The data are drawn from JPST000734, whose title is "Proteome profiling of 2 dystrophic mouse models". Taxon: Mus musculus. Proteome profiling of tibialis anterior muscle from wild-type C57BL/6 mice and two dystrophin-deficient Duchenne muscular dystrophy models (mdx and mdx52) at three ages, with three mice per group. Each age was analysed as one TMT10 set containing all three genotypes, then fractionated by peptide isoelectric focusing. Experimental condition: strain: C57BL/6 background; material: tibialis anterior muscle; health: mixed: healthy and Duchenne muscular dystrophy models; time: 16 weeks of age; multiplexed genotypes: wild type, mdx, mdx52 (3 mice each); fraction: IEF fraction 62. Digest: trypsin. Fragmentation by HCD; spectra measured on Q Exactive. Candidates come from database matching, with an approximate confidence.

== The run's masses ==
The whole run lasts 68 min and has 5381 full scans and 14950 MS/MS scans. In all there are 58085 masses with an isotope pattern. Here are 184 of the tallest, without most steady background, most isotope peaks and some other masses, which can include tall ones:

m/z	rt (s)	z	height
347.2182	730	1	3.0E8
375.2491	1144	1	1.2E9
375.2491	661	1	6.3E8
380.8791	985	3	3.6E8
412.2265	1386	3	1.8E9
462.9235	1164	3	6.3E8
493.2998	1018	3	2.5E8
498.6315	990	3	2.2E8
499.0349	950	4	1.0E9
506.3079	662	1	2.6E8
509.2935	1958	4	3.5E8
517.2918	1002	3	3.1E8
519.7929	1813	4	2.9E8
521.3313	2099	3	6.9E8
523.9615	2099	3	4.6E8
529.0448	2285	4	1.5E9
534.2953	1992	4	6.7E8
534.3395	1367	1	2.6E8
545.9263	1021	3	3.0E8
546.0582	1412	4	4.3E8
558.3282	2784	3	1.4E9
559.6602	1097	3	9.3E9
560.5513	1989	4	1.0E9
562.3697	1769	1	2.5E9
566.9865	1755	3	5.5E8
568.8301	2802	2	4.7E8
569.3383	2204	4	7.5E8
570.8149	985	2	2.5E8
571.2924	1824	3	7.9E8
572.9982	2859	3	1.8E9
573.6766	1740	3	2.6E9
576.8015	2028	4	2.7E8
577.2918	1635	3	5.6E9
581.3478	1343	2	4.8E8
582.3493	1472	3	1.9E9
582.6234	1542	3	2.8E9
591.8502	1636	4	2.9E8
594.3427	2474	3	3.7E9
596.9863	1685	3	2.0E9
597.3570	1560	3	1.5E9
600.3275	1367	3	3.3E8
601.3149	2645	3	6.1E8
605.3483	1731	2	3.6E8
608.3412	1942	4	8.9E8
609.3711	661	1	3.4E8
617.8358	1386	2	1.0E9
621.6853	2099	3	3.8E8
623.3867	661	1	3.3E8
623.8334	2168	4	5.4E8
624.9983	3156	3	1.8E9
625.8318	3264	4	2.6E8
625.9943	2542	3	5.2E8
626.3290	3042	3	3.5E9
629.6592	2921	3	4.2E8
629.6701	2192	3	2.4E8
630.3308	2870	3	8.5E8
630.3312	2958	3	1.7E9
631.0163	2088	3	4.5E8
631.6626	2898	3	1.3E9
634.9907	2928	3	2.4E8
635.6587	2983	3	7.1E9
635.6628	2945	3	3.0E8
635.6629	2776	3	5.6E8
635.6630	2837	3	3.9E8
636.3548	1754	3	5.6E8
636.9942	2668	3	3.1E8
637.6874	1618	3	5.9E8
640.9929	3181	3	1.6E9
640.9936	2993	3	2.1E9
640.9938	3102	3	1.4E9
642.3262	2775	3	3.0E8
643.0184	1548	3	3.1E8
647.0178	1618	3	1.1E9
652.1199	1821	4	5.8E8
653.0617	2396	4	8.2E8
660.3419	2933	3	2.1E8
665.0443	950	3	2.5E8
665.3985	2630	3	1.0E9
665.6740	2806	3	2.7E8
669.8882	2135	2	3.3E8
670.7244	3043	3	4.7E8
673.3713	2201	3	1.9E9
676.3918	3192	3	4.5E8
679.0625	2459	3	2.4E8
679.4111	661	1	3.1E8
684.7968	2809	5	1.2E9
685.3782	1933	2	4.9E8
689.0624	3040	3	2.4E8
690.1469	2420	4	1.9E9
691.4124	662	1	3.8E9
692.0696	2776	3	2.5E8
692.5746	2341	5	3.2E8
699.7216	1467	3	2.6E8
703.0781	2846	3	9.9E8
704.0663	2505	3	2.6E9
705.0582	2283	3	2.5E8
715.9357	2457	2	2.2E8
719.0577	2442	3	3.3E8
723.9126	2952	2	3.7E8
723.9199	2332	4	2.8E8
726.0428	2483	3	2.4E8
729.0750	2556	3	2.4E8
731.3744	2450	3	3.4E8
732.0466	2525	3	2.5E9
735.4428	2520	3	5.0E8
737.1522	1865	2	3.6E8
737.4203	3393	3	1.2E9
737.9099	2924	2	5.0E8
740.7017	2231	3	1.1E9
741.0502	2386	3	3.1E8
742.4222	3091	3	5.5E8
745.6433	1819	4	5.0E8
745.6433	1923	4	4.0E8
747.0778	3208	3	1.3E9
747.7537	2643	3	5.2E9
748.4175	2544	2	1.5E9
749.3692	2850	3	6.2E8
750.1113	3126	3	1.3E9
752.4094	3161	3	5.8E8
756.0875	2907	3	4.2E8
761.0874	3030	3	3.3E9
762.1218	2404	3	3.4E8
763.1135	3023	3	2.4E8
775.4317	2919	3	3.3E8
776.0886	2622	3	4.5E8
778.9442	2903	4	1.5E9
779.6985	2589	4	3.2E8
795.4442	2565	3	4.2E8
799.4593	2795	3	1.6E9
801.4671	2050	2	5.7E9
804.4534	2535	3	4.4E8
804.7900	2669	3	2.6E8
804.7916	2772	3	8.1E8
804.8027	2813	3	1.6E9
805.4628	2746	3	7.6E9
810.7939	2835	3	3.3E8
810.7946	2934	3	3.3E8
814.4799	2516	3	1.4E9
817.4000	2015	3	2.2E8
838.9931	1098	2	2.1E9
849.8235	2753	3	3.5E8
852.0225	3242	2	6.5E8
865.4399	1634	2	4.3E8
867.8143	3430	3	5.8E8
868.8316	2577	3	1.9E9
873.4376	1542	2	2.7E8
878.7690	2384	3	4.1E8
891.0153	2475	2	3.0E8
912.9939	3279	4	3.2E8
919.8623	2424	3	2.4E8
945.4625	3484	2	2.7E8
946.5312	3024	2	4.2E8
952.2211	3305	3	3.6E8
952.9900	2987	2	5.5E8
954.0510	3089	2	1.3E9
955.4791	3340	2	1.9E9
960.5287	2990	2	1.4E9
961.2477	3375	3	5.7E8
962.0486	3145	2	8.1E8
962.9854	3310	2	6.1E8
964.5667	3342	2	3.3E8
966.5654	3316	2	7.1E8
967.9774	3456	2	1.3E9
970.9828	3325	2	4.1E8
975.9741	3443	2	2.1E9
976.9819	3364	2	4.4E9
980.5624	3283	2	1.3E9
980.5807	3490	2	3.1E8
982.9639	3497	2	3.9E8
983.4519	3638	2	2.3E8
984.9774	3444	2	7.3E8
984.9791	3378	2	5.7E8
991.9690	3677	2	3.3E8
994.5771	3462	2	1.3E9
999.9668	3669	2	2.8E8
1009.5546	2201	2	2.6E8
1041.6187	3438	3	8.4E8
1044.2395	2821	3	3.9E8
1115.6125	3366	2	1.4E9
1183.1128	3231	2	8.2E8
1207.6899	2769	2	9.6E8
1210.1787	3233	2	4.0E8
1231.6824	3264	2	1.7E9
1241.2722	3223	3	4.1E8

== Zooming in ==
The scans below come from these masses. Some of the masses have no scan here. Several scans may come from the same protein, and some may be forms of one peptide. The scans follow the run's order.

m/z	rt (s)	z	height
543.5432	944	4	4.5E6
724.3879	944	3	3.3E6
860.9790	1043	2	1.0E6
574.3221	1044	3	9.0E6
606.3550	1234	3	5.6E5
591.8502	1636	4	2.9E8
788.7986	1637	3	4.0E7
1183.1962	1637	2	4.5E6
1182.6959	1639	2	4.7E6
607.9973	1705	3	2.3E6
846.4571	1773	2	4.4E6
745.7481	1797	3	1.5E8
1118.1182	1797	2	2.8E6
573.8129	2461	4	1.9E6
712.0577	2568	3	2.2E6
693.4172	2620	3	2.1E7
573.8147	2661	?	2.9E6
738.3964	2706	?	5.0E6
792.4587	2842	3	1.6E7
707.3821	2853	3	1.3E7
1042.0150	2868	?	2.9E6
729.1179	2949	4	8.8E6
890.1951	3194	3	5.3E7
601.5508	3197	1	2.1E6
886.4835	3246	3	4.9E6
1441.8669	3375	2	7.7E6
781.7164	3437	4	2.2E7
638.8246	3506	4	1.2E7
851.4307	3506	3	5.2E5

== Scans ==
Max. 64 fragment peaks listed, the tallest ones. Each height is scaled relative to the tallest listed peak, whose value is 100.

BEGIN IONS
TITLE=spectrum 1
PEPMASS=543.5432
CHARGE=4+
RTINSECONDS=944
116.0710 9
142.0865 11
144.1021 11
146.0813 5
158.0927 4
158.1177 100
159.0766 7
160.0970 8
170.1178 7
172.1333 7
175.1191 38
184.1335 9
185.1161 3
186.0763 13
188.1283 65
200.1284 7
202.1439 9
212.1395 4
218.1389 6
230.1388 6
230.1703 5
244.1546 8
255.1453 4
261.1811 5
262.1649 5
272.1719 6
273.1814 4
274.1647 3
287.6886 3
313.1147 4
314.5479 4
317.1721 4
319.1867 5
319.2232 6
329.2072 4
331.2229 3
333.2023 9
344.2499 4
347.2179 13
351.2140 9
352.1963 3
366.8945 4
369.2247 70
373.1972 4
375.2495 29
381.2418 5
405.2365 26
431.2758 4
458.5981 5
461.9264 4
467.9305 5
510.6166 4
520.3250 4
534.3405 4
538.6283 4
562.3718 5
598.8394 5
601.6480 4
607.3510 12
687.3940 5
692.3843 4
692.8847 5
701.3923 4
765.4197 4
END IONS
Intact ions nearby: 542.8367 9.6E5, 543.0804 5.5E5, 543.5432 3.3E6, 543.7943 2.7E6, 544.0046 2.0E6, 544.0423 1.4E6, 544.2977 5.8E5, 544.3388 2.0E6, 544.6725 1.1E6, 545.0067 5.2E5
Call: (+229.16)-RPK(+229.16)EEDTSAGTGDPPR (probable, 90%)
Identified fragments: 158.0927 y1-NH3, 175.1191 y1, 185.1161 y3(2+), 230.1703 intact tag, 255.1453 y2-NH3, 272.1719 y2, 351.2140 y3-H2O, 352.1963 y3-NH3, 366.8945 b5(3+), 369.2247 y3, 405.2365 b6(3+), 467.9305 b8(3+), 510.6166 b10(3+), 598.8394 b6-NH3(2+), 601.6480 b13(3+), 607.3510 b6(2+), 692.3843 b8-H2O(2+), 692.8847 b8-NH3(2+), 701.3923 b8(2+), 765.4197 b10(2+)

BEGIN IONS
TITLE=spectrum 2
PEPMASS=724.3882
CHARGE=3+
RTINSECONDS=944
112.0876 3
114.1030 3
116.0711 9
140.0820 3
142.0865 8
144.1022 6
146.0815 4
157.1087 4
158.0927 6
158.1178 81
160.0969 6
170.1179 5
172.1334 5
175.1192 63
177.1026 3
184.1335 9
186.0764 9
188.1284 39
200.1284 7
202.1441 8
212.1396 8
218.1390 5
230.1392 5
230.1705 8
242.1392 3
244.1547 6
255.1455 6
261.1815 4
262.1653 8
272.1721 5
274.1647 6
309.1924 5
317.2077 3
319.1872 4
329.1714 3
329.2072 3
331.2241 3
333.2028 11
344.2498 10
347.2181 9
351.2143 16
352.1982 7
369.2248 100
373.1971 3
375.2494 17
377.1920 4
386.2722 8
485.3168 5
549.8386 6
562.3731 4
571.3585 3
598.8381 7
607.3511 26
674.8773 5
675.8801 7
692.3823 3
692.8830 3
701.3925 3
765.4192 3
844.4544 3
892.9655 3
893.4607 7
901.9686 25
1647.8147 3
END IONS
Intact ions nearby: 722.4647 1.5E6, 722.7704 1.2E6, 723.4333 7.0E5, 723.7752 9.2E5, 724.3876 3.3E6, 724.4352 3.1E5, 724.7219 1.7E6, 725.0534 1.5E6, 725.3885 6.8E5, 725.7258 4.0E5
The same neutral mass as scan 1, in a different charge state and at about the same time. Shared peaks include that scan's b6(2+), b8(2+), b10(2+), y1, y2 and y3.
Call: (+229.16)-RPK(+229.16)EEDTSAGTGDPPR (secure, 99%)
Identified fragments: 112.0876 immonium R-NH3, 157.1087 y1-H2O, 158.0927 y1-NH3, 175.1192 y1, 230.1705 intact tag, 255.1455 y2-NH3, 272.1721 y2, 351.2143 y3-H2O, 352.1982 y3-NH3, 369.2248 y3, 386.2722 b1, 485.3168 b4(2+), 549.8386 b5(2+), 598.8381 b6-NH3(2+), 607.3511 b6(2+), 692.3823 b8-H2O(2+), 692.8830 b8-NH3(2+), 701.3925 b8(2+), 765.4192 b10(2+), 844.4544 b12(2+), 892.9655 b13-H2O(2+), 901.9686 b13(2+)

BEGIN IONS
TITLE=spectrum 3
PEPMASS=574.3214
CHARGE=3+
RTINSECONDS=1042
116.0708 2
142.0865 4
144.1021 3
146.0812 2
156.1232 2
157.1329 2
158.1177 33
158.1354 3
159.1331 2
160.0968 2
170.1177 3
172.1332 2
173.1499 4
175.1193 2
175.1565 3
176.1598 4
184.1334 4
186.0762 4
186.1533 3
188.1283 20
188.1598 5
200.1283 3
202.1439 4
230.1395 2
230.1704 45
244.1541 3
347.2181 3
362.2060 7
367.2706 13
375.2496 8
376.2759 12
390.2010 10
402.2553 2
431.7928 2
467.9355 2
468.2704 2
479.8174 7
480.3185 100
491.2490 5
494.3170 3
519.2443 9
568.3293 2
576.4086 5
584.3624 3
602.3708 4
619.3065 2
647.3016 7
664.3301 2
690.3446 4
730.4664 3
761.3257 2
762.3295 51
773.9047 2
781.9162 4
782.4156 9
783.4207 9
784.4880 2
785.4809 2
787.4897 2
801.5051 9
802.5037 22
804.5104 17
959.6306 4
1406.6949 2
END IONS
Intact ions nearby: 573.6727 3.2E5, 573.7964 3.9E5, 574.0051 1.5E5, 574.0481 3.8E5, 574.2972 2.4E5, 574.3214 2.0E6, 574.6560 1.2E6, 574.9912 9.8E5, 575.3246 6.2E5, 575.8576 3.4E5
Call: (+229.16)-C(+57.02)EQDPEK(+229.16)K(+229.16) (secure, 99%)
Identified fragments: 230.1704 intact tag, 362.2060 a1, 367.2706 y2(2+), 376.2759 y1, 390.2010 b1, 431.7928 y3(2+), 480.3185 y4(2+), 491.2490 a2, 519.2443 b2, 584.3624 internal PEK(+229.16), 619.3065 a3, 647.3016 b3, 762.3295 b4, 959.6306 y4

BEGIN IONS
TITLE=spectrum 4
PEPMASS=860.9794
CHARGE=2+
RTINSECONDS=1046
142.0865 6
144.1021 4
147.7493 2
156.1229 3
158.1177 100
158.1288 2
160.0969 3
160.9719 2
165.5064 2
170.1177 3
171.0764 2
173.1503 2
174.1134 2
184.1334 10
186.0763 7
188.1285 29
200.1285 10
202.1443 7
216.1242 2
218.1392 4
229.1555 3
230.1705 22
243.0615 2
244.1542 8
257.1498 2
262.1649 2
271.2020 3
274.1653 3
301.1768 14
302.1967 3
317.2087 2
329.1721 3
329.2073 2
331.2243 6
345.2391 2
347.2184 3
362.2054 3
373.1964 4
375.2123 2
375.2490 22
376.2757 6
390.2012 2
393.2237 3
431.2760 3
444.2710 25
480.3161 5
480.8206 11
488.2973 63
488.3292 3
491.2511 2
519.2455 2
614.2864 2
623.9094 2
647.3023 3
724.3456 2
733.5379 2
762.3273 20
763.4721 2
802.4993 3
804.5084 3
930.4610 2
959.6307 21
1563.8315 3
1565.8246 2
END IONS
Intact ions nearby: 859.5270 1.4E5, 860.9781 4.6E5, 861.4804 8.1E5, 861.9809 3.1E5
The same neutral mass as scan 3, in a different charge state and at about the same time. Recurring here: that scan's b1, b2, b3, b4, y1, y4 and y4(2+).
Call: (+229.16)-C(+57.02)EQDPEK(+229.16)K(+229.16) (probable, 90%)
Identified fragments: 230.1705 intact tag, 362.2054 a1, 376.2757 y1, 390.2012 b1, 480.3161 y4(2+), 491.2511 a2, 519.2455 b2, 647.3023 b3, 733.5379 y2, 762.3273 b4, 959.6307 y4

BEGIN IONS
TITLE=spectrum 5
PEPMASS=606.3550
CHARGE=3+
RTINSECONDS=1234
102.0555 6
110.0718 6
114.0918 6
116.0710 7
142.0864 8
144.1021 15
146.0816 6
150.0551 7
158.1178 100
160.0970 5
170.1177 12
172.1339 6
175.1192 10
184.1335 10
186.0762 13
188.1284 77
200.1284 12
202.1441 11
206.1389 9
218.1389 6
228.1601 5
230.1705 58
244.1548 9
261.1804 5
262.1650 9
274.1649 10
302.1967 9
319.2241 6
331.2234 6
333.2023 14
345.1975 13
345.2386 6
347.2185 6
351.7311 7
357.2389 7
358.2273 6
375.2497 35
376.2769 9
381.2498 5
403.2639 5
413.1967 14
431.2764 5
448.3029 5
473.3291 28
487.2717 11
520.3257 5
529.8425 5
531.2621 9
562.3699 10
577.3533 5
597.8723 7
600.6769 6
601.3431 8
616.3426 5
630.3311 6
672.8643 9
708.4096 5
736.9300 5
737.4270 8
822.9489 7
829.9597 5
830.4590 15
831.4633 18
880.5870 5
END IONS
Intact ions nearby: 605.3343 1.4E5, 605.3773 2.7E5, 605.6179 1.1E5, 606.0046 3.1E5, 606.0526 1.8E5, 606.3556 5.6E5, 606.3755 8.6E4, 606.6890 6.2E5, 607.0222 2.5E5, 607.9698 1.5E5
Call: (+229.16)-DGEVEK(+229.16)NNPK(+229.16) (probable, 90%)
Identified fragments: 102.0555 immonium E, 230.1705 intact tag, 345.1975 b1, 376.2769 y1, 473.3291 y2, 529.8425 y5(2+), 531.2621 b3, 600.6769 p-NH3(3+), 630.3311 b4, 672.8643 b8(2+), 736.9300 y9(2+), 737.4270 y9(2+) isotope

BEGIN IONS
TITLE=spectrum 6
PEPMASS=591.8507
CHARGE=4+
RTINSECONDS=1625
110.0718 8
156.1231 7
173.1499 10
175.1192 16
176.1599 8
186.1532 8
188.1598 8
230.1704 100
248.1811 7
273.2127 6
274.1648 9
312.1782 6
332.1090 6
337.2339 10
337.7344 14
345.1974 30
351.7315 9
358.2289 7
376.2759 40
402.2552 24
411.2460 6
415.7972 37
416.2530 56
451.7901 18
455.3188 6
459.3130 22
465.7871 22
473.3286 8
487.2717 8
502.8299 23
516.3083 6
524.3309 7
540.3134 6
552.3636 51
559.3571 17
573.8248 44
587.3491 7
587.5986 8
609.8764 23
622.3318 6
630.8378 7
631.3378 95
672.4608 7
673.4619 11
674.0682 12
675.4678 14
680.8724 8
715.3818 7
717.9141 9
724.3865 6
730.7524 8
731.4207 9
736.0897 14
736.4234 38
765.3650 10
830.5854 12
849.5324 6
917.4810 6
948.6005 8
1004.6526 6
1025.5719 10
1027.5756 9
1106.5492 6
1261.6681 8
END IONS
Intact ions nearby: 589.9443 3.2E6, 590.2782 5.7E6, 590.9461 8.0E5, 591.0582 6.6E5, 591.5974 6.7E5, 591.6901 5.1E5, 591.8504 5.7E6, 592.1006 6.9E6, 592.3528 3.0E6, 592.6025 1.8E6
Call: (+229.16)-DK(+229.16)EVTDDVSSPK(+229.16)K(+229.16) (secure, 99%)
Identified fragments: 230.1704 intact tag, 332.1090 internal TDD, 345.1974 b1, 351.7315 b2(2+), 376.2759 y1, 415.7972 y3(2+), 416.2530 b3(2+), 455.3188 internal PK(+229.16), 459.3130 y4(2+), 465.7871 b4(2+), 502.8299 y5(2+), 516.3083 b5(2+), 552.3636 y6(2+), 573.8248 b6(2+), 587.3491 p-H2O(4+), 587.5986 p-NH3(4+), 609.8764 y7(2+), 622.3318 b7-H2O(2+), 631.3378 b7(2+), 674.0682 y12(3+), 680.8724 b8(2+), 715.3818 b9-H2O(2+), 717.9141 y9(2+), 724.3865 b9(2+), 830.5854 y3, 1004.6526 y5, 1261.6681 b7

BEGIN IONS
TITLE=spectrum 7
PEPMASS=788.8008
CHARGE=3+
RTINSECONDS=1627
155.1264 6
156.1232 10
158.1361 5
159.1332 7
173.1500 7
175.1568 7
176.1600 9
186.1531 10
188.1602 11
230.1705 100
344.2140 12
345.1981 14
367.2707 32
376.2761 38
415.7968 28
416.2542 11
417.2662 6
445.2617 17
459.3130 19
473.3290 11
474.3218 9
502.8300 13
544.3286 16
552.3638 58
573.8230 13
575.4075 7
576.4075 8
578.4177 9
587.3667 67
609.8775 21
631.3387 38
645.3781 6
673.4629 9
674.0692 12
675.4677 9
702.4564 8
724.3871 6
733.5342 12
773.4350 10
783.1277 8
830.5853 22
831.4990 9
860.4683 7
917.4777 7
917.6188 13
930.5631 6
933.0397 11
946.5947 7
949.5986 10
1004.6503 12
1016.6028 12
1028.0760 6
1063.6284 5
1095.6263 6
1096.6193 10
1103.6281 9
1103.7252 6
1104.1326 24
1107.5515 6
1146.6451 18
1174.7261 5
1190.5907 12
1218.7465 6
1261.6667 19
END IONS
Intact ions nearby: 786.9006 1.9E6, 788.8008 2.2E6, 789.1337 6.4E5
Same neutral mass as scan 6, in a different charge state and at about the same time. The peaks in common include scan 6's y3, y3(2+), y4(2+), y5, y5(2+), y6(2+), y7(2+) and y12(3+).
Call: (+229.16)-DK(+229.16)EVTDDVSSPK(+229.16)K(+229.16) (secure, 99%)
Identified fragments: 230.1705 intact tag, 345.1981 b1, 367.2707 y2(2+), 376.2761 y1, 415.7968 y3(2+), 416.2542 b3(2+), 459.3130 y4(2+), 502.8300 y5(2+), 552.3638 y6(2+), 573.8230 b6(2+), 609.8775 y7(2+), 631.3387 b7(2+), 674.0692 y12(3+), 702.4564 b2, 724.3871 b9(2+), 733.5342 y2, 783.1277 p-NH3(3+), 830.5853 y3, 831.4990 b3, 917.6188 y4, 930.5631 b4, 1004.6503 y5, 1103.7252 y6, 1146.6451 b6, 1218.7465 y7, 1261.6667 b7

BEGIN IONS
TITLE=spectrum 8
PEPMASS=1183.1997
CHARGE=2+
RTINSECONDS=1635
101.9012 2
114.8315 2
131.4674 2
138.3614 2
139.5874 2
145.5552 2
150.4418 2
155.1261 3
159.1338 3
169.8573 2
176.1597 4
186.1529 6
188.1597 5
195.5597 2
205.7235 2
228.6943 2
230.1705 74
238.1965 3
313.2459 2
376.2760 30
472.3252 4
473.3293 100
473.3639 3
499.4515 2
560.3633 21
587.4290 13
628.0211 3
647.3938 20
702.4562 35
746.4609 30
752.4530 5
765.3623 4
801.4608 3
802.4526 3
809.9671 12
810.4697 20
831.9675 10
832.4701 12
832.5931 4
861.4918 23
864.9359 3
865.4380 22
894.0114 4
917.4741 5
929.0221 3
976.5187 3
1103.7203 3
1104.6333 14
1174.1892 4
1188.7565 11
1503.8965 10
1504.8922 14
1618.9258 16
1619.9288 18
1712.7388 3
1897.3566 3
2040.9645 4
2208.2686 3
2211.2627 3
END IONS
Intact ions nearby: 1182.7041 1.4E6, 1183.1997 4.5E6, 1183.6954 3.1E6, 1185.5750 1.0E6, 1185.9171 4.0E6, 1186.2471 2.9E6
Call: (+229.16)-K(+229.16)DK(+229.16)EVTDDVSSPK(+229.16) selected as M+1 (secure, 99%)
Identified fragments: 230.1705 intact tag, 376.2760 y1, 473.3293 y2, 560.3633 y3, 587.4290 b1, 647.3938 y4, 702.4562 b2, 746.4609 y5, 752.4530 b7(2+), 801.4608 b8-NH3(2+), 809.9671 b8(2+), 810.4697 b8(2+) isotope, 831.9675 y11(2+), 832.4701 y11(2+) isotope, 861.4918 y6, 894.0114 b10-H2O(2+), 976.5187 y7, 1174.1892 p-NH3(2+), 1188.7565 b4, 1503.8965 b7, 1504.8922 b7 isotope, 1618.9258 b8, 1619.9288 b8 isotope

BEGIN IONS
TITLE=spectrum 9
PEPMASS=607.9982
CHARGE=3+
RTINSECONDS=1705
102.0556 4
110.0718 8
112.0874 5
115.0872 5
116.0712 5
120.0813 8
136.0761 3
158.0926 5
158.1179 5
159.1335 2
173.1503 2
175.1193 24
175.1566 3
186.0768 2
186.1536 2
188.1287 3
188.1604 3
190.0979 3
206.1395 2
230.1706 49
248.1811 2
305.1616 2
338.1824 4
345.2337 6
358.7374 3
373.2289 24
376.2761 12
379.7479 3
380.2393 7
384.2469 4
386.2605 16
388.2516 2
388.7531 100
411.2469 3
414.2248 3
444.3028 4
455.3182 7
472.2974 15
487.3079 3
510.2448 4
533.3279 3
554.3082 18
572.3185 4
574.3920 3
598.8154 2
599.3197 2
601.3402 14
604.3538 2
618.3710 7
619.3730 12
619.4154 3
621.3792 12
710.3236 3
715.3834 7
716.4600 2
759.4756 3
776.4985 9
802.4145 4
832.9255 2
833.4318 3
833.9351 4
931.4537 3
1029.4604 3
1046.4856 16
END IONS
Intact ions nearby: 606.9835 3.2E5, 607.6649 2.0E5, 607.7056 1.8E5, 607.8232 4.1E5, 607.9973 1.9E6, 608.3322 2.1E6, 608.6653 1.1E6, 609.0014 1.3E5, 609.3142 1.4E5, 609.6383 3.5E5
Call: (+229.16)-E(+14.02)VENSEDPK(+229.16)FR (probable, 90%)
Identified fragments: 102.0556 immonium E, 112.0874 immonium R-NH3, 120.0813 immonium F, 158.0926 y1-NH3, 175.1193 y1, 230.1706 intact tag, 305.1616 y2-NH3, 345.2337 a1, 373.2289 b1, 380.2393 y4-NH3(2+), 388.7531 y4(2+), 444.3028 a2, 455.3182 internal PK(+229.16), 472.2974 b2, 554.3082 y7(2+), 601.3402 b3, 715.3834 b4, 759.4756 y4-NH3, 776.4985 y4, 802.4145 b5, 931.4537 b6, 1029.4604 b7-NH3, 1046.4856 b7

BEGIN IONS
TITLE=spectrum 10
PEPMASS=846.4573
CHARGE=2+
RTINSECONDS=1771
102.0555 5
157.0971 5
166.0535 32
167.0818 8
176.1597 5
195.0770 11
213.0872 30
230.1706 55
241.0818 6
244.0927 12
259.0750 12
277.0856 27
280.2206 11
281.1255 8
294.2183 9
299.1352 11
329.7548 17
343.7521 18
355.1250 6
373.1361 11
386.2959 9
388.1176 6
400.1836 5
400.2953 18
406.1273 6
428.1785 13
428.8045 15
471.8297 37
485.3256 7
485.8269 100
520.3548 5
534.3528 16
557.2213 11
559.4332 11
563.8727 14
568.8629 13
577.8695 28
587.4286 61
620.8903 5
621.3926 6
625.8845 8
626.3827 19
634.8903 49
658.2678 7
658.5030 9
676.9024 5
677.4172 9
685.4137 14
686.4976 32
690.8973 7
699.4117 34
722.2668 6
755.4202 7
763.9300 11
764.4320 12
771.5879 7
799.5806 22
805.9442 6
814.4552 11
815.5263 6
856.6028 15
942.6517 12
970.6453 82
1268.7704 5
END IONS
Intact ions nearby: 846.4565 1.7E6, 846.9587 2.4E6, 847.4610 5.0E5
Call: (+229.16)-K(+229.16)VLGNPSNEEM(+15.99) (secure, 99%)
Identified fragments: 102.0555 immonium E, 166.0535 y1, 230.1706 intact tag, 244.0927 internal NE, 277.0856 y2-H2O, 281.1255 internal NPS-H2O, 299.1352 internal NPS, 355.1250 internal NEE-H2O, 373.1361 internal NEE, 406.1273 y3-H2O, 428.1785 internal PSNE, 485.8269 b5(2+), 534.3528 b6(2+), 557.2213 internal PSNEE, 559.4332 a1, 568.8629 b7-H2O(2+), 577.8695 b7(2+), 587.4286 b1, 625.8845 b8-H2O(2+), 626.3827 b8-NH3(2+), 634.8903 b8(2+), 658.2678 y6-CH4SO, 658.5030 a2, 686.4976 b2, 690.8973 b9-NH3(2+), 699.4117 b9(2+), 722.2668 y6, 755.4202 b10-NH3(2+), 763.9300 b10(2+), 764.4320 b10(2+) isotope, 771.5879 a3, 799.5806 b3, 814.4552 p-CH4SO(2+), 856.6028 b4, 942.6517 a5, 970.6453 b5, 1268.7704 b8

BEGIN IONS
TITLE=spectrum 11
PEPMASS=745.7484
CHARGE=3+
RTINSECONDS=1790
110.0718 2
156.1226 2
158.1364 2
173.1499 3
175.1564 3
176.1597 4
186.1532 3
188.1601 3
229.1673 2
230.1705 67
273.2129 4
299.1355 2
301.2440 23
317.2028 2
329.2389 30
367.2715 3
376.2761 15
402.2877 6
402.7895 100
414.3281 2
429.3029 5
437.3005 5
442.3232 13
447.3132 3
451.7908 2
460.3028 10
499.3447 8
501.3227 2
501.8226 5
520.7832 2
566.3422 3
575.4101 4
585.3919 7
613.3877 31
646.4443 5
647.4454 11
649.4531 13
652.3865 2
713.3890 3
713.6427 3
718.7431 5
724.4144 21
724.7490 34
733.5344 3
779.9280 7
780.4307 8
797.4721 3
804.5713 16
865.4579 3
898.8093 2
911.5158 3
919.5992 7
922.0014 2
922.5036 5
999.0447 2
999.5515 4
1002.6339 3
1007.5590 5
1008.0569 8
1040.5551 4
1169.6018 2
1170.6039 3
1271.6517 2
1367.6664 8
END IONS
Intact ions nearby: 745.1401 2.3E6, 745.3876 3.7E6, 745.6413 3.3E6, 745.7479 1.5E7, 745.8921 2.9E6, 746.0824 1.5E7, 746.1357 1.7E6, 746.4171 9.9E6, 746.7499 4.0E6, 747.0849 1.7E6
Call: (+229.16)-VLGNPSNEEM(+15.99)N(+0.98)AK(+229.16)K(+229.16) (secure, 99%)
Identified fragments: 230.1705 intact tag, 299.1355 internal NPS, 301.2440 a1, 329.2389 b1, 367.2715 y2(2+), 376.2761 y1, 402.7895 y3(2+), 414.3281 a2, 429.3029 internal AK(+229.16), 442.3232 b2, 451.7908 y4-NH3(2+), 460.3028 y4(2+), 499.3447 b3, 585.3919 a4, 613.3877 b4, 724.4144 p-CH4SO(3+), 724.7490 p-CH4SO(3+) isotope, 733.5344 y2, 797.4721 b6, 804.5713 y3, 911.5158 b7, 919.5992 y4, 1002.6339 y5-CH4SO, 1040.5551 b8, 1169.6018 b9, 1170.6039 b9 isotope, 1367.6664 b11-CH4SO

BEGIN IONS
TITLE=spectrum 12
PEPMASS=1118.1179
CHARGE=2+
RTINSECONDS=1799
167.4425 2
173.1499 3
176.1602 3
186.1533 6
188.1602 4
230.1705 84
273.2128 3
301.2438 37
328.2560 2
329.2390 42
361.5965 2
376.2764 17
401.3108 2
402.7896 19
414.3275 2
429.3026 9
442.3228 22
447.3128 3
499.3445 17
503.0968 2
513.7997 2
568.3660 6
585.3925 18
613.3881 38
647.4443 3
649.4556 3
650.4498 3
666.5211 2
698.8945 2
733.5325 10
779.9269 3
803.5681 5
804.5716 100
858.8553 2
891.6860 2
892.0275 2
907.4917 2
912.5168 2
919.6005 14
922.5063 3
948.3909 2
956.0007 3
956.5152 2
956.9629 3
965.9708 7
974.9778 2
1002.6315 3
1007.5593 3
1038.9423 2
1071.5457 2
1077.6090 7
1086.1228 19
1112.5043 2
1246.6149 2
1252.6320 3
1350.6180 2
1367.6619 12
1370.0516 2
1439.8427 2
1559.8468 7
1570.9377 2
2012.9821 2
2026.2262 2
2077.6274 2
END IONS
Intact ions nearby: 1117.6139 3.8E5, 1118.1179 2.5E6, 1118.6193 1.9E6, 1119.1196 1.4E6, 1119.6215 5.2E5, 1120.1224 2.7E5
Same neutral mass as scan 11, in a different charge state and at about the same time. Shared peaks include that scan's b1, b2, b3, b4, y1, y2, y3 and y4.
Call: (+229.16)-VLGNPSNEEM(+15.99)N(+0.98)AK(+229.16)K(+229.16) (probable, 90%)
Identified fragments: 230.1705 intact tag, 301.2438 a1, 329.2390 b1, 376.2764 y1, 401.3108 internal AK(+229.16)-CO, 414.3275 a2, 429.3026 internal AK(+229.16), 442.3228 b2, 499.3445 b3, 585.3925 a4, 613.3881 b4, 733.5325 y2, 804.5716 y3, 919.6005 y4, 1002.6315 y5-CH4SO, 1086.1228 p-CH4SO(2+), 1252.6320 b10-CH4SO, 1367.6619 b11-CH4SO

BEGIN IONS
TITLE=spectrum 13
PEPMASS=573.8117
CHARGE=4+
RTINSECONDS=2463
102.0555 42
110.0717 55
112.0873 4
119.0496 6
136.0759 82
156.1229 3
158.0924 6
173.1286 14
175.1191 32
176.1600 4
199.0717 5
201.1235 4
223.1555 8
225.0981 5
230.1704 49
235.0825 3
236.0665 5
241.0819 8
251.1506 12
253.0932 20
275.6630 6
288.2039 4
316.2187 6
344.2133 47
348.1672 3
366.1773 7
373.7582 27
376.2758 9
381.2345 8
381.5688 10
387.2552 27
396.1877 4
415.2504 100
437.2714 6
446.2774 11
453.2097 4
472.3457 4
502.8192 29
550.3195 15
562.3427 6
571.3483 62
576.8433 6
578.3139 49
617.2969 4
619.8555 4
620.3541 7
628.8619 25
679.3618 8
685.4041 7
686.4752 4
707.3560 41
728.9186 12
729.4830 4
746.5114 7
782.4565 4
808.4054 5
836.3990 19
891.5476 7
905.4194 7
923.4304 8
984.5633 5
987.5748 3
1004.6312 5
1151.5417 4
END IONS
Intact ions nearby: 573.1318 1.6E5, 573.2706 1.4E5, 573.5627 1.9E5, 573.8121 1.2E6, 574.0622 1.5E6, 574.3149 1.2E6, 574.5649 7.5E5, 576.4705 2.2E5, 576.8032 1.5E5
Call: unknown

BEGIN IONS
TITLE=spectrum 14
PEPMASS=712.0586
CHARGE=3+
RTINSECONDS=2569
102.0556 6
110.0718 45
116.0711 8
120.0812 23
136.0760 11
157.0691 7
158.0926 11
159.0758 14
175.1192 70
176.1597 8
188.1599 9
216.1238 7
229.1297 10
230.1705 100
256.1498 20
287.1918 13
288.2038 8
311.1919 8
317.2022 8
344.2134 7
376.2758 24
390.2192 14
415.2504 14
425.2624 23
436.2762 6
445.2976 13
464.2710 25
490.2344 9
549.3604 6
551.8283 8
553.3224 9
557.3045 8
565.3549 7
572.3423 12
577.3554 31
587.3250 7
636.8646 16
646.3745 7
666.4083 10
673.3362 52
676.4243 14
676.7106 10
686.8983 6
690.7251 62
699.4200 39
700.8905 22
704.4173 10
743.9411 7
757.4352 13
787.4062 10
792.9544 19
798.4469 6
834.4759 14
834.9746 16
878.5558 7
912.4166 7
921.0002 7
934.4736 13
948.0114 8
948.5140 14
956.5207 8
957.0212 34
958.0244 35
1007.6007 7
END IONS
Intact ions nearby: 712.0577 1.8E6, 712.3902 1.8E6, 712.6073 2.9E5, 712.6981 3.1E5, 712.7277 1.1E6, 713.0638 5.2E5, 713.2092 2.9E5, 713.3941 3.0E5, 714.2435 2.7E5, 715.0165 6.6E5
Call: (+229.16)-GQE(+14.02)DLK(+229.16)EQLAM(+15.99)VER (favoured, 70%) or (+229.16)-GQED(+14.02)LK(+229.16)EQLAM(+15.99)VER (outside chance, 20%)
Positional isomers that this scan does not fully resolve.
Identified fragments under the best match: 102.0556 immonium E, 158.0926 y1-NH3, 175.1192 y1, 230.1705 intact tag, 287.1918 b1, 415.2504 b2, 557.3045 y5-CH4SO, 572.3423 b6(2+), 636.8646 b7(2+), 673.3362 b4, 690.7251 p-CH4SO(3+), 700.8905 b8(2+), 757.4352 b9(2+), 792.9544 b10(2+), 798.4469 y7-CH4SO

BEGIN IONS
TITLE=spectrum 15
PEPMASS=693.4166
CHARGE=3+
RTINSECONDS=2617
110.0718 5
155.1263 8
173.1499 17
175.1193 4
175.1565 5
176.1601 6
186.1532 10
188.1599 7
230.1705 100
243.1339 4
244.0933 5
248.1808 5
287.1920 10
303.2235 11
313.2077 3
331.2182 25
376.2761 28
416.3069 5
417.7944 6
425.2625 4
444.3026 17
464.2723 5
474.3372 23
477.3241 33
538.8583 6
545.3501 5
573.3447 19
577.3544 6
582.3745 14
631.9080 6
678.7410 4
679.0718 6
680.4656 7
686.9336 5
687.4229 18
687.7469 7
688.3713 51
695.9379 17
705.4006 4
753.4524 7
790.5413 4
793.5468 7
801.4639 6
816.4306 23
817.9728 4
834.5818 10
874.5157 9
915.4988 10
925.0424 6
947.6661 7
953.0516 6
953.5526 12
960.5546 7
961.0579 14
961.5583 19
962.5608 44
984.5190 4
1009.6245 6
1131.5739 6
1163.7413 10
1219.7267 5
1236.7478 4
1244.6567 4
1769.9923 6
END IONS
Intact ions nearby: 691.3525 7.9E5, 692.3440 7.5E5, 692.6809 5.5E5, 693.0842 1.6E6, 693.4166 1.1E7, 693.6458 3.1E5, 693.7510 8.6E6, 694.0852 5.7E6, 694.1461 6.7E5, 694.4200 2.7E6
Call: (+229.16)-TLEDQVSELK(+229.16)TK(+229.16) (secure, 99%)
Identified fragments: 230.1705 intact tag, 243.1339 internal LE, 244.0933 internal DQ, 303.2235 a1, 331.2182 b1, 376.2761 y1, 416.3069 a2, 417.7944 y3(2+), 444.3026 b2, 474.3372 y4(2+), 477.3241 y2, 538.8583 y5(2+), 545.3501 a3, 573.3447 b3, 582.3745 y6(2+), 631.9080 y7(2+), 686.9336 y8-H2O(2+), 687.4229 internal SELK(+229.16), 687.7469 p-NH3(3+), 688.3713 b4, 695.9379 y8(2+), 753.4524 y9(2+), 801.4639 b10(2+), 816.4306 b5, 817.9728 y10(2+), 834.5818 y3, 874.5157 y11(2+), 915.4988 b6, 947.6661 y4, 984.5190 b7-H2O, 1131.5739 b8, 1163.7413 y6, 1244.6567 b9

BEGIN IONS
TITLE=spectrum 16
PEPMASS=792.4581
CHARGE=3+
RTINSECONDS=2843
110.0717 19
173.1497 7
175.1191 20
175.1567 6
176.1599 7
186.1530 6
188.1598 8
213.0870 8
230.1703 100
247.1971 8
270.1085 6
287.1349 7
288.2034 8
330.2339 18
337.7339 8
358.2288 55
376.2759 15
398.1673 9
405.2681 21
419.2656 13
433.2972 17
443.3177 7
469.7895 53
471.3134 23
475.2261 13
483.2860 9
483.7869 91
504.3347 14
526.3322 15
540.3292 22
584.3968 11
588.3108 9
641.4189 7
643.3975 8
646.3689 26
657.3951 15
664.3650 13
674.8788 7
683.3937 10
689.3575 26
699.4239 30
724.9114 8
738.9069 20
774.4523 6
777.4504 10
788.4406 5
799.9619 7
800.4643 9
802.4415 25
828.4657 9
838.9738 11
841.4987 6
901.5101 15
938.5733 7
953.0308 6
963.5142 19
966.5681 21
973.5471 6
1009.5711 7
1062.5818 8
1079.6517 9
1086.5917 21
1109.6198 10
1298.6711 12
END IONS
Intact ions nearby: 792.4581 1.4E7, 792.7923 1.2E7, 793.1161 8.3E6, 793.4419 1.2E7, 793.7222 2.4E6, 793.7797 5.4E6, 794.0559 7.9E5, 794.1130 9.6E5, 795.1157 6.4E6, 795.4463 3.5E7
Call: (+229.16)-QILDEAGK(+229.16)VGELC(+57.02)AGK(+229.16) (secure, 99%)
Identified fragments: 230.1703 intact tag, 330.2339 a1, 358.2288 b1, 376.2759 y1, 433.2972 y2, 443.3177 a2, 471.3134 b2, 504.3347 y3, 584.3968 b3, 643.3975 internal K(+229.16)VGE, 657.3951 b8(2+), 664.3650 y4, 699.4239 b4, 774.4523 y11(2+), 777.4504 y5, 799.9619 b11(2+), 800.4643 b11(2+) isotope, 828.4657 b5, 838.9738 y12(2+), 953.0308 y14(2+), 963.5142 y7, 1009.5711 y15(2+), 1062.5818 y8

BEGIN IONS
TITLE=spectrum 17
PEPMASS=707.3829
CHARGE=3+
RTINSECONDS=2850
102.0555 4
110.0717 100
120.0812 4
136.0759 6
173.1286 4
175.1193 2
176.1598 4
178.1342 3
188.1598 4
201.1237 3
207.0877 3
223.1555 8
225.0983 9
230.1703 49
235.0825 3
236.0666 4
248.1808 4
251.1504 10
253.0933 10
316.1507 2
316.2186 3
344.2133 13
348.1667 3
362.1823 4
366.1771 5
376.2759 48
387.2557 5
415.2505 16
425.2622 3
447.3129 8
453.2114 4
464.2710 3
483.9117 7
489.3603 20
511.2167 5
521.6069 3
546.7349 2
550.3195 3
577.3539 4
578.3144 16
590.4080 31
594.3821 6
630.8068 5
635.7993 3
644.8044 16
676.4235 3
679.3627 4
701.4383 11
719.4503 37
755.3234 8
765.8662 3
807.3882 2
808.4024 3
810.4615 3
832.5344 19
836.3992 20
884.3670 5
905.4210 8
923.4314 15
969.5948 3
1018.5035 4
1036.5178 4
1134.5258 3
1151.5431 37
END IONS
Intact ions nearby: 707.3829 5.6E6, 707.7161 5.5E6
Call: (+229.16)-NAYEESLDHLETLK(+229.16) (secure, 99%)
Identified fragments: 102.0555 immonium E, 110.0717 immonium H, 136.0759 immonium Y, 173.1286 internal SL-CO, 201.1237 internal SL, 223.1555 internal HL-CO, 225.0983 internal DH-CO, 230.1703 intact tag, 251.1504 internal HL, 253.0933 internal DH, 316.1507 internal SLD, 316.2186 a1, 344.2133 b1, 366.1771 internal LDH, 376.2759 y1, 387.2557 a2, 415.2505 b2, 453.2114 internal SLDH, 489.3603 y2, 550.3195 a3, 578.3144 b3, 590.4080 y3, 635.7993 b9-H2O(2+), 644.8044 b9(2+), 701.4383 y4-H2O, 719.4503 y4, 765.8662 b11(2+), 807.3882 b12-H2O(2+), 808.4024 a5, 832.5344 y5, 836.3992 b5, 905.4210 b6-H2O, 923.4314 b6, 969.5948 y6, 1018.5035 b7-H2O, 1036.5178 b7, 1134.5258 b8-NH3, 1151.5431 b8

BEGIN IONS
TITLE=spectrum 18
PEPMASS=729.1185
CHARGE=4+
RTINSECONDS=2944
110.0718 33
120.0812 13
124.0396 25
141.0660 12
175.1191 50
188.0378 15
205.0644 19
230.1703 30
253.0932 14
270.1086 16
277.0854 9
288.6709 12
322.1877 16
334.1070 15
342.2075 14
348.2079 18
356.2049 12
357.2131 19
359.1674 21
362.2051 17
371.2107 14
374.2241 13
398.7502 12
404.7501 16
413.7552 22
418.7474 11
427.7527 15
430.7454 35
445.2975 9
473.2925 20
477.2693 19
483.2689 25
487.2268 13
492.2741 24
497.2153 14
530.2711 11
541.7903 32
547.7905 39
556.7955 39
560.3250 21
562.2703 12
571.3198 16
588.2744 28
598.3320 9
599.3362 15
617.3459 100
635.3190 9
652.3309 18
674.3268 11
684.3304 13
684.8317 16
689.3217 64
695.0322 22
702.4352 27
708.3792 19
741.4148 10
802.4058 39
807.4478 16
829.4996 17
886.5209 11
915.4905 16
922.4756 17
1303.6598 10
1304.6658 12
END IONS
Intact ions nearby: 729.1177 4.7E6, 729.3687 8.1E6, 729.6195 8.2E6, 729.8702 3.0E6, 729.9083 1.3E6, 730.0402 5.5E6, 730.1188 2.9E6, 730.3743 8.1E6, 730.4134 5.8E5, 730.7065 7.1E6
Call: (+229.16)-SGVSGIVGM(+15.99)EVDGLPFHDVHAEM(+15.99)IR (probable, 90%)
Identified fragments: 110.0718 immonium H, 120.0812 immonium F, 175.1191 y1, 230.1703 intact tag, 334.1070 internal GM(+15.99)E, 357.2131 internal VSGI, 374.2241 b2, 445.2975 a3, 473.2925 b3, 497.2153 internal PFHD, 530.2711 y9-CH4SO(2+), 560.3250 b4, 562.2703 y9(2+), 571.3198 y5-CH4SO, 599.3362 b5-H2O, 617.3459 b5, 635.3190 y5, 652.3309 y11-CH4SO(2+), 684.3304 y11(2+), 684.8317 y11(2+) isotope, 708.3792 y6-CH4SO, 807.4478 y7-CH4SO, 829.4996 b7, 886.5209 b8, 922.4756 y8-CH4SO, 1303.6598 y11-CH4SO, 1304.6658 y11-CH4SO isotope

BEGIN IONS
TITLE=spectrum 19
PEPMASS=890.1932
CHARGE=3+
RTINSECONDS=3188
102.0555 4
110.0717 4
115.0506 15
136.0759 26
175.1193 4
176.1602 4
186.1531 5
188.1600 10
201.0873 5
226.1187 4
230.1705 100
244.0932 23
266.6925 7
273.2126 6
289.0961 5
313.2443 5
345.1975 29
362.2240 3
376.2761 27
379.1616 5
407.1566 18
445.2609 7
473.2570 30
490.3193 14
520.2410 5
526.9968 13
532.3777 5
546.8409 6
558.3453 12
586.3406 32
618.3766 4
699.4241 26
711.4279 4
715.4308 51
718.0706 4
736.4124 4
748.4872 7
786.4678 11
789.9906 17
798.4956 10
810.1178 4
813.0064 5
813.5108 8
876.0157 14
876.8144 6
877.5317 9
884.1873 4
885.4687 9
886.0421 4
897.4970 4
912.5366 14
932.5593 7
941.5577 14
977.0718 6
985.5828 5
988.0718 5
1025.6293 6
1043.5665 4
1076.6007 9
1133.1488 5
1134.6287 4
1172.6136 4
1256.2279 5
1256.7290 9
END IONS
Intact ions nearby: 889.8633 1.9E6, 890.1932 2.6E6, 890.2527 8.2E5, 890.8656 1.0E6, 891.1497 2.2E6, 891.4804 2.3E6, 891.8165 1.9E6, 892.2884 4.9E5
Call: (+229.16)-DQLIVNLLK(+229.16)EEQAPQNK(+229.16) selected as M+1 (probable, 90%)
Identified fragments: 102.0555 immonium E, 226.1187 internal PQ, 230.1705 intact tag, 345.1975 b1, 376.2761 y1, 445.2609 a2, 473.2570 b2, 490.3193 y2, 558.3453 a3, 586.3406 b3, 618.3766 y3, 699.4241 b4, 715.4308 y4, 748.4872 b9(2+), 786.4678 y5, 798.4956 b5, 813.0064 b10(2+), 813.5108 b10(2+) isotope, 877.5317 b11(2+), 884.1873 p-NH3(3+), 897.4970 y6-NH3, 912.5366 b6, 932.5593 b12-H2O(2+), 941.5577 b12(2+), 977.0718 b13(2+), 1025.6293 b7, 1043.5665 y7, 1172.6136 y8

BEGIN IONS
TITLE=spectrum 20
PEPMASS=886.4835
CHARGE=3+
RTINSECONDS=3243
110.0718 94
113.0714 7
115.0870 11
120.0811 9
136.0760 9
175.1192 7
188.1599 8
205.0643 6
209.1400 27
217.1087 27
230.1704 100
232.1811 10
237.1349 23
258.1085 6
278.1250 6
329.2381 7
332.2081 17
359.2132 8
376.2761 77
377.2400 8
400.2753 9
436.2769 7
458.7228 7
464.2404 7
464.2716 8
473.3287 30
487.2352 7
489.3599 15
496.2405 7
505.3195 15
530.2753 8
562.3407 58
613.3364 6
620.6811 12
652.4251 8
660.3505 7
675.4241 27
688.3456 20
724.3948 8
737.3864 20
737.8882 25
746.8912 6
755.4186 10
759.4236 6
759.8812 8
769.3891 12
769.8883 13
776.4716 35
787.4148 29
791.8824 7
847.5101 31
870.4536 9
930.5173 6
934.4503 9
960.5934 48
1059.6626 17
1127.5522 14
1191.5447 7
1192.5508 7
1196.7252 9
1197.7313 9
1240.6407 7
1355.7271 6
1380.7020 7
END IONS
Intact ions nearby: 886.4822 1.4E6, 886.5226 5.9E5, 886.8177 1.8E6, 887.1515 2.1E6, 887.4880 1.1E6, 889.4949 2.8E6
Call: (+229.16)-EGNGTVM(+15.99)GAELRHVLATLGEK(+229.16) selected as M+1 (probable, 90%)
Identified fragments: 110.0718 immonium H, 205.0643 internal M(+15.99)G, 209.1400 internal HV-CO, 230.1704 intact tag, 237.1349 internal HV, 258.1085 internal GAE, 359.2132 b1, 376.2761 y1, 505.3195 y2, 530.2753 b3, 562.3407 y3, 660.3505 a5, 675.4241 y4, 688.3456 b5, 759.4236 a6, 776.4716 y5, 787.4148 b6, 847.5101 y6, 870.4536 b7-CH4SO, 934.4503 b7, 960.5934 y7, 1059.6626 y8, 1127.5522 b10-CH4SO, 1191.5447 b10, 1192.5508 b10 isotope, 1196.7252 y9, 1197.7313 y9 isotope, 1240.6407 b11-CH4SO

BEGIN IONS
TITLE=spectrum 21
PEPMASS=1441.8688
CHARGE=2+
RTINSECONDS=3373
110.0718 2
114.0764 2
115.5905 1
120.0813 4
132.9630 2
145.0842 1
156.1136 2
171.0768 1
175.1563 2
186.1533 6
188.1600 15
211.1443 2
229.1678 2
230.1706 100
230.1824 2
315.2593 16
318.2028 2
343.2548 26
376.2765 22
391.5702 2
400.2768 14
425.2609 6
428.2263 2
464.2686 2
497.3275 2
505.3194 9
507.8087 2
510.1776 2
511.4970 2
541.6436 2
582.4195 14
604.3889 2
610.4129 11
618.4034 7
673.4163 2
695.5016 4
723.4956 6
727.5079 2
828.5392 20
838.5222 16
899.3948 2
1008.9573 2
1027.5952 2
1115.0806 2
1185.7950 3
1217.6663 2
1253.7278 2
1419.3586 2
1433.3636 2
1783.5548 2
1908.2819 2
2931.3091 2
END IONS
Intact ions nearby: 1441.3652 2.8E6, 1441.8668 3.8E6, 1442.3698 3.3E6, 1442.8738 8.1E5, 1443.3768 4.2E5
Call: (+229.16)-IGPILDNSTLQSEVK(+229.16)PILEK(+229.16) selected as M+1 (secure, 99%)
Identified fragments: 211.1443 internal PI, 230.1706 intact tag, 315.2593 a1, 343.2548 b1, 376.2765 y1, 400.2768 b2, 497.3275 b3, 505.3194 y2, 582.4195 a4, 610.4129 b4, 618.4034 y3, 695.5016 a5, 723.4956 b5, 828.5392 y5, 838.5222 b6, 1027.5952 b15(2+), 1185.7950 y6, 1253.7278 b10

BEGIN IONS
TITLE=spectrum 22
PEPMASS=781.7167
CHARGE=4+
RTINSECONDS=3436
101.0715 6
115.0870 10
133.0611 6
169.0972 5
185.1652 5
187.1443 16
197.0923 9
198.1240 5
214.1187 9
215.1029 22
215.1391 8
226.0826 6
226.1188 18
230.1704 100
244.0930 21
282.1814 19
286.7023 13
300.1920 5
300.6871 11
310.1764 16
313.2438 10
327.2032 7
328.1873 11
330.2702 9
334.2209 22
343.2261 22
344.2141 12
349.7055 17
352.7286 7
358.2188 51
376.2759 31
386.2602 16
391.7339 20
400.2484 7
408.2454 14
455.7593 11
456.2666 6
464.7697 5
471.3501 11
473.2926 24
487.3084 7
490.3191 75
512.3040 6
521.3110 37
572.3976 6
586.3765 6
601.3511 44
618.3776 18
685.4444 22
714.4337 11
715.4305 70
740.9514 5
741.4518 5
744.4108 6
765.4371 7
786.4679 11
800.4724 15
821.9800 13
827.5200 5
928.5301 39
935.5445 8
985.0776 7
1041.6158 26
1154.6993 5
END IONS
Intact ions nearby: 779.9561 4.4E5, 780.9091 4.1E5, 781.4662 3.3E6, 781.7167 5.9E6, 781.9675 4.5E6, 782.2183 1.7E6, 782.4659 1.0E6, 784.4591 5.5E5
Call: (+42.01)-ATLK(+229.16)DQLIVDLLK(+229.16)EEQAPQNK(+229.16) (secure, 99%)
Identified fragments: 101.0715 immonium Q, 169.0972 internal AP, 187.1443 internal TL-CO, 197.0923 b2-H2O, 198.1240 internal PQ-CO, 215.1029 b2, 215.1391 internal TL, 226.1188 internal PQ, 230.1704 intact tag, 244.0930 internal DQ, 300.1920 a3, 310.1764 b3-H2O, 328.1873 b3, 334.2209 b4-H2O(2+), 343.2261 b4(2+), 349.7055 y4-NH3(2+), 358.2188 y4(2+), 376.2759 y1, 391.7339 b5-H2O(2+), 455.7593 b6-H2O(2+), 464.7697 b6(2+), 471.3501 internal LK(+229.16), 473.2926 y2-NH3, 487.3084 internal K(+229.16)E, 490.3191 y2, 512.3040 b7-H2O(2+), 521.3110 b7(2+), 572.3976 internal TLK(+229.16), 586.3765 internal LK(+229.16)D, 601.3511 y3-NH3, 618.3776 y3, 685.4444 b4, 714.4337 internal LK(+229.16)DQ, 715.4305 y4, 744.4108 internal K(+229.16)EEQ, 765.4371 y9(2+), 786.4679 y5, 800.4724 b5, 821.9800 y10(2+), 928.5301 b6, 1041.6158 b7, 1154.6993 b8

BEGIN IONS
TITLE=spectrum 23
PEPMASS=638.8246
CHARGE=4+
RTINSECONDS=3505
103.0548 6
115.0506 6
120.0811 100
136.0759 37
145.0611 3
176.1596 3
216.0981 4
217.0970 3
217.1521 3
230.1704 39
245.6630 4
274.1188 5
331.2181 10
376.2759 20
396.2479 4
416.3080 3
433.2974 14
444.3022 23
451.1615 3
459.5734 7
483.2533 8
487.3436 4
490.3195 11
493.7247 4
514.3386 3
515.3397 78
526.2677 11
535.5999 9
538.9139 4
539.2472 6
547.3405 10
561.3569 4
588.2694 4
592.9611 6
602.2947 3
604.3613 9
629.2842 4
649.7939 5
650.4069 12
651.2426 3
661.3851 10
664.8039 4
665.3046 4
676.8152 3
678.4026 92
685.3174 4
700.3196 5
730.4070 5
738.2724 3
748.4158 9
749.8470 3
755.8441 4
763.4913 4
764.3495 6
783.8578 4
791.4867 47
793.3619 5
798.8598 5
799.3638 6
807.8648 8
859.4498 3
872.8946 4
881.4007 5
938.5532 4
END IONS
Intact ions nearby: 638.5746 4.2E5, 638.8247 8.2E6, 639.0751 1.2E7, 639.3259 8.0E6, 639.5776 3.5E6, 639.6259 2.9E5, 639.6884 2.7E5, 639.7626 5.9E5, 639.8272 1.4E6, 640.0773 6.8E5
Call: (+229.16)-TLAYLFSGAAAAAEAESGGGGGK(+229.16) and a calcium ion in place of two protons (+37.947 Da), position not fixed by the fragments (probable, 90%)
Identified fragments: 115.0506 internal GG, 120.0811 immonium F, 136.0759 immonium Y, 145.0611 internal SG, 216.0981 internal SGA, 217.1521 y2(2+), 230.1704 intact tag, 245.6630 y3(2+), 331.2181 b1, 376.2759 y1, 416.3080 a2, 433.2974 y2, 444.3022 b2, 487.3436 a3, 490.3195 y3, 493.7247 y9(2+), 515.3397 b3, 547.3405 y4, 604.3613 y5, 629.2842 y12(2+), 650.4069 a4, 661.3851 y6, 664.8039 y13(2+), 665.3046 y13(2+) isotope, 678.4026 b4, 700.3196 y14(2+), 730.4070 y7-H2O, 748.4158 y7, 763.4913 a5, 764.3495 y16(2+), 791.4867 b5, 798.8598 y17-H2O(2+), 799.3638 y17-H2O(2+) isotope, 807.8648 y17(2+), 872.8946 y18-NH3(2+), 881.4007 y18(2+), 938.5532 b6

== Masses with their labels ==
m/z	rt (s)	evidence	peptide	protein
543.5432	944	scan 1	(+229.16)-RPK(+229.16)EEDTSAGTGDPPR	Usp5
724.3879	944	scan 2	(+229.16)-RPK(+229.16)EEDTSAGTGDPPR	Usp5
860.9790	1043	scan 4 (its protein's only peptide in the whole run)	(+229.16)-C(+57.02)EQDPEK(+229.16)K(+229.16)	Exoc8 (rests on one peptide)
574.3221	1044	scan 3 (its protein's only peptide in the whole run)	(+229.16)-C(+57.02)EQDPEK(+229.16)K(+229.16)	Exoc8 (rests on one peptide)
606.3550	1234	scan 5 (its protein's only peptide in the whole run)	(+229.16)-DGEVEK(+229.16)NNPK(+229.16)	Padi2 (rests on one peptide)
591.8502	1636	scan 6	(+229.16)-DK(+229.16)EVTDDVSSPK(+229.16)K(+229.16)	Trdn
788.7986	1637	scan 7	(+229.16)-DK(+229.16)EVTDDVSSPK(+229.16)K(+229.16)	Trdn
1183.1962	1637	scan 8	(+229.16)-K(+229.16)DK(+229.16)EVTDDVSSPK(+229.16) selected as M+1	Trdn
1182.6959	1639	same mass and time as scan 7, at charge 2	(+229.16)-DK(+229.16)EVTDDVSSPK(+229.16)K(+229.16)	Trdn
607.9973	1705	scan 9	(+229.16)-E(+14.02)VENSEDPK(+229.16)FR	Vcl
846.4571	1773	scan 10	(+229.16)-K(+229.16)VLGNPSNEEM(+15.99)	Myl1
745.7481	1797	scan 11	(+229.16)-VLGNPSNEEM(+15.99)N(+0.98)AK(+229.16)K(+229.16)	Myl1
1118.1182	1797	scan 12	(+229.16)-VLGNPSNEEM(+15.99)N(+0.98)AK(+229.16)K(+229.16)	Myl1
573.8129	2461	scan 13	no label	-
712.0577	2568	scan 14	(+229.16)-GQE(+14.02)DLK(+229.16)EQLAM(+15.99)VER (site uncertain)	Myh1 (or a close relative)
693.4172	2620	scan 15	(+229.16)-TLEDQVSELK(+229.16)TK(+229.16)	Myh1
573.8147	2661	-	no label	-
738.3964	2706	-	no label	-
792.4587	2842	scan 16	(+229.16)-QILDEAGK(+229.16)VGELC(+57.02)AGK(+229.16)	Vcl
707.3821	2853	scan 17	(+229.16)-NAYEESLDHLETLK(+229.16)	Myh1
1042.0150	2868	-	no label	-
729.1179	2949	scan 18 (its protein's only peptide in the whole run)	(+229.16)-SGVSGIVGM(+15.99)EVDGLPFHDVHAEM(+15.99)IR	Dglucy (rests on one peptide)
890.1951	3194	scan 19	(+229.16)-DQLIVNLLK(+229.16)EEQAPQNK(+229.16) selected as M+1	Ldha
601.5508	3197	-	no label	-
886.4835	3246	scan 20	(+229.16)-EGNGTVM(+15.99)GAELRHVLATLGEK(+229.16) selected as M+1	Myl1
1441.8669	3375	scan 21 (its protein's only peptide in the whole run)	(+229.16)-IGPILDNSTLQSEVK(+229.16)PILEK(+229.16) selected as M+1	Ppp2r1a (rests on one peptide)
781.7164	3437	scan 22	(+42.01)-ATLK(+229.16)DQLIVDLLK(+229.16)EEQAPQNK(+229.16)	Ldha (or a close relative)
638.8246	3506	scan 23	(+229.16)-TLAYLFSGAAAAAEAESGGGGGK(+229.16), carrying a calcium ion in place of two protons (+37.947 Da) at an undetermined site	Myh1
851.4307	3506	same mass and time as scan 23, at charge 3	(+229.16)-TLAYLFSGAAAAAEAESGGGGGK(+229.16) with a calcium ion in place of two protons (+37.947 Da); the site is not settled	Myh1

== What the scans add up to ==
- Scans 6, 7 and 8: 2 peptides of Triadin (Trdn, E9Q9K5). These scans cover residues 632-645 of its 693 residues.
- Scans 9 and 16: 2 peptides of Vinculin (Vcl, Q64727). These scans cover residues 301-316 and 770-780 of its 1066 residues.
- Scans 10, 11, 12 and 20: 3 peptides of Myosin light chain 1/3, skeletal muscle isoform (Myl1, P05977). These scans cover residues 87-101 and 136-156 of its 188 residues.
- Scans 14, 15, 17 and 23: 4 peptides of Myosin-1 (Myh1, Q5SX40). These scans cover residues 619-641, 1258-1269, 1493-1506 and 1670-1683 of its 1942 residues. 1 of the peptides could also come from a close relative.
- Scans 19 and 22: 2 peptides of L-lactate dehydrogenase A chain (Ldha, P06151). These scans cover residues 2-22 of its 332 residues. 1 of the peptides could also come from a close relative.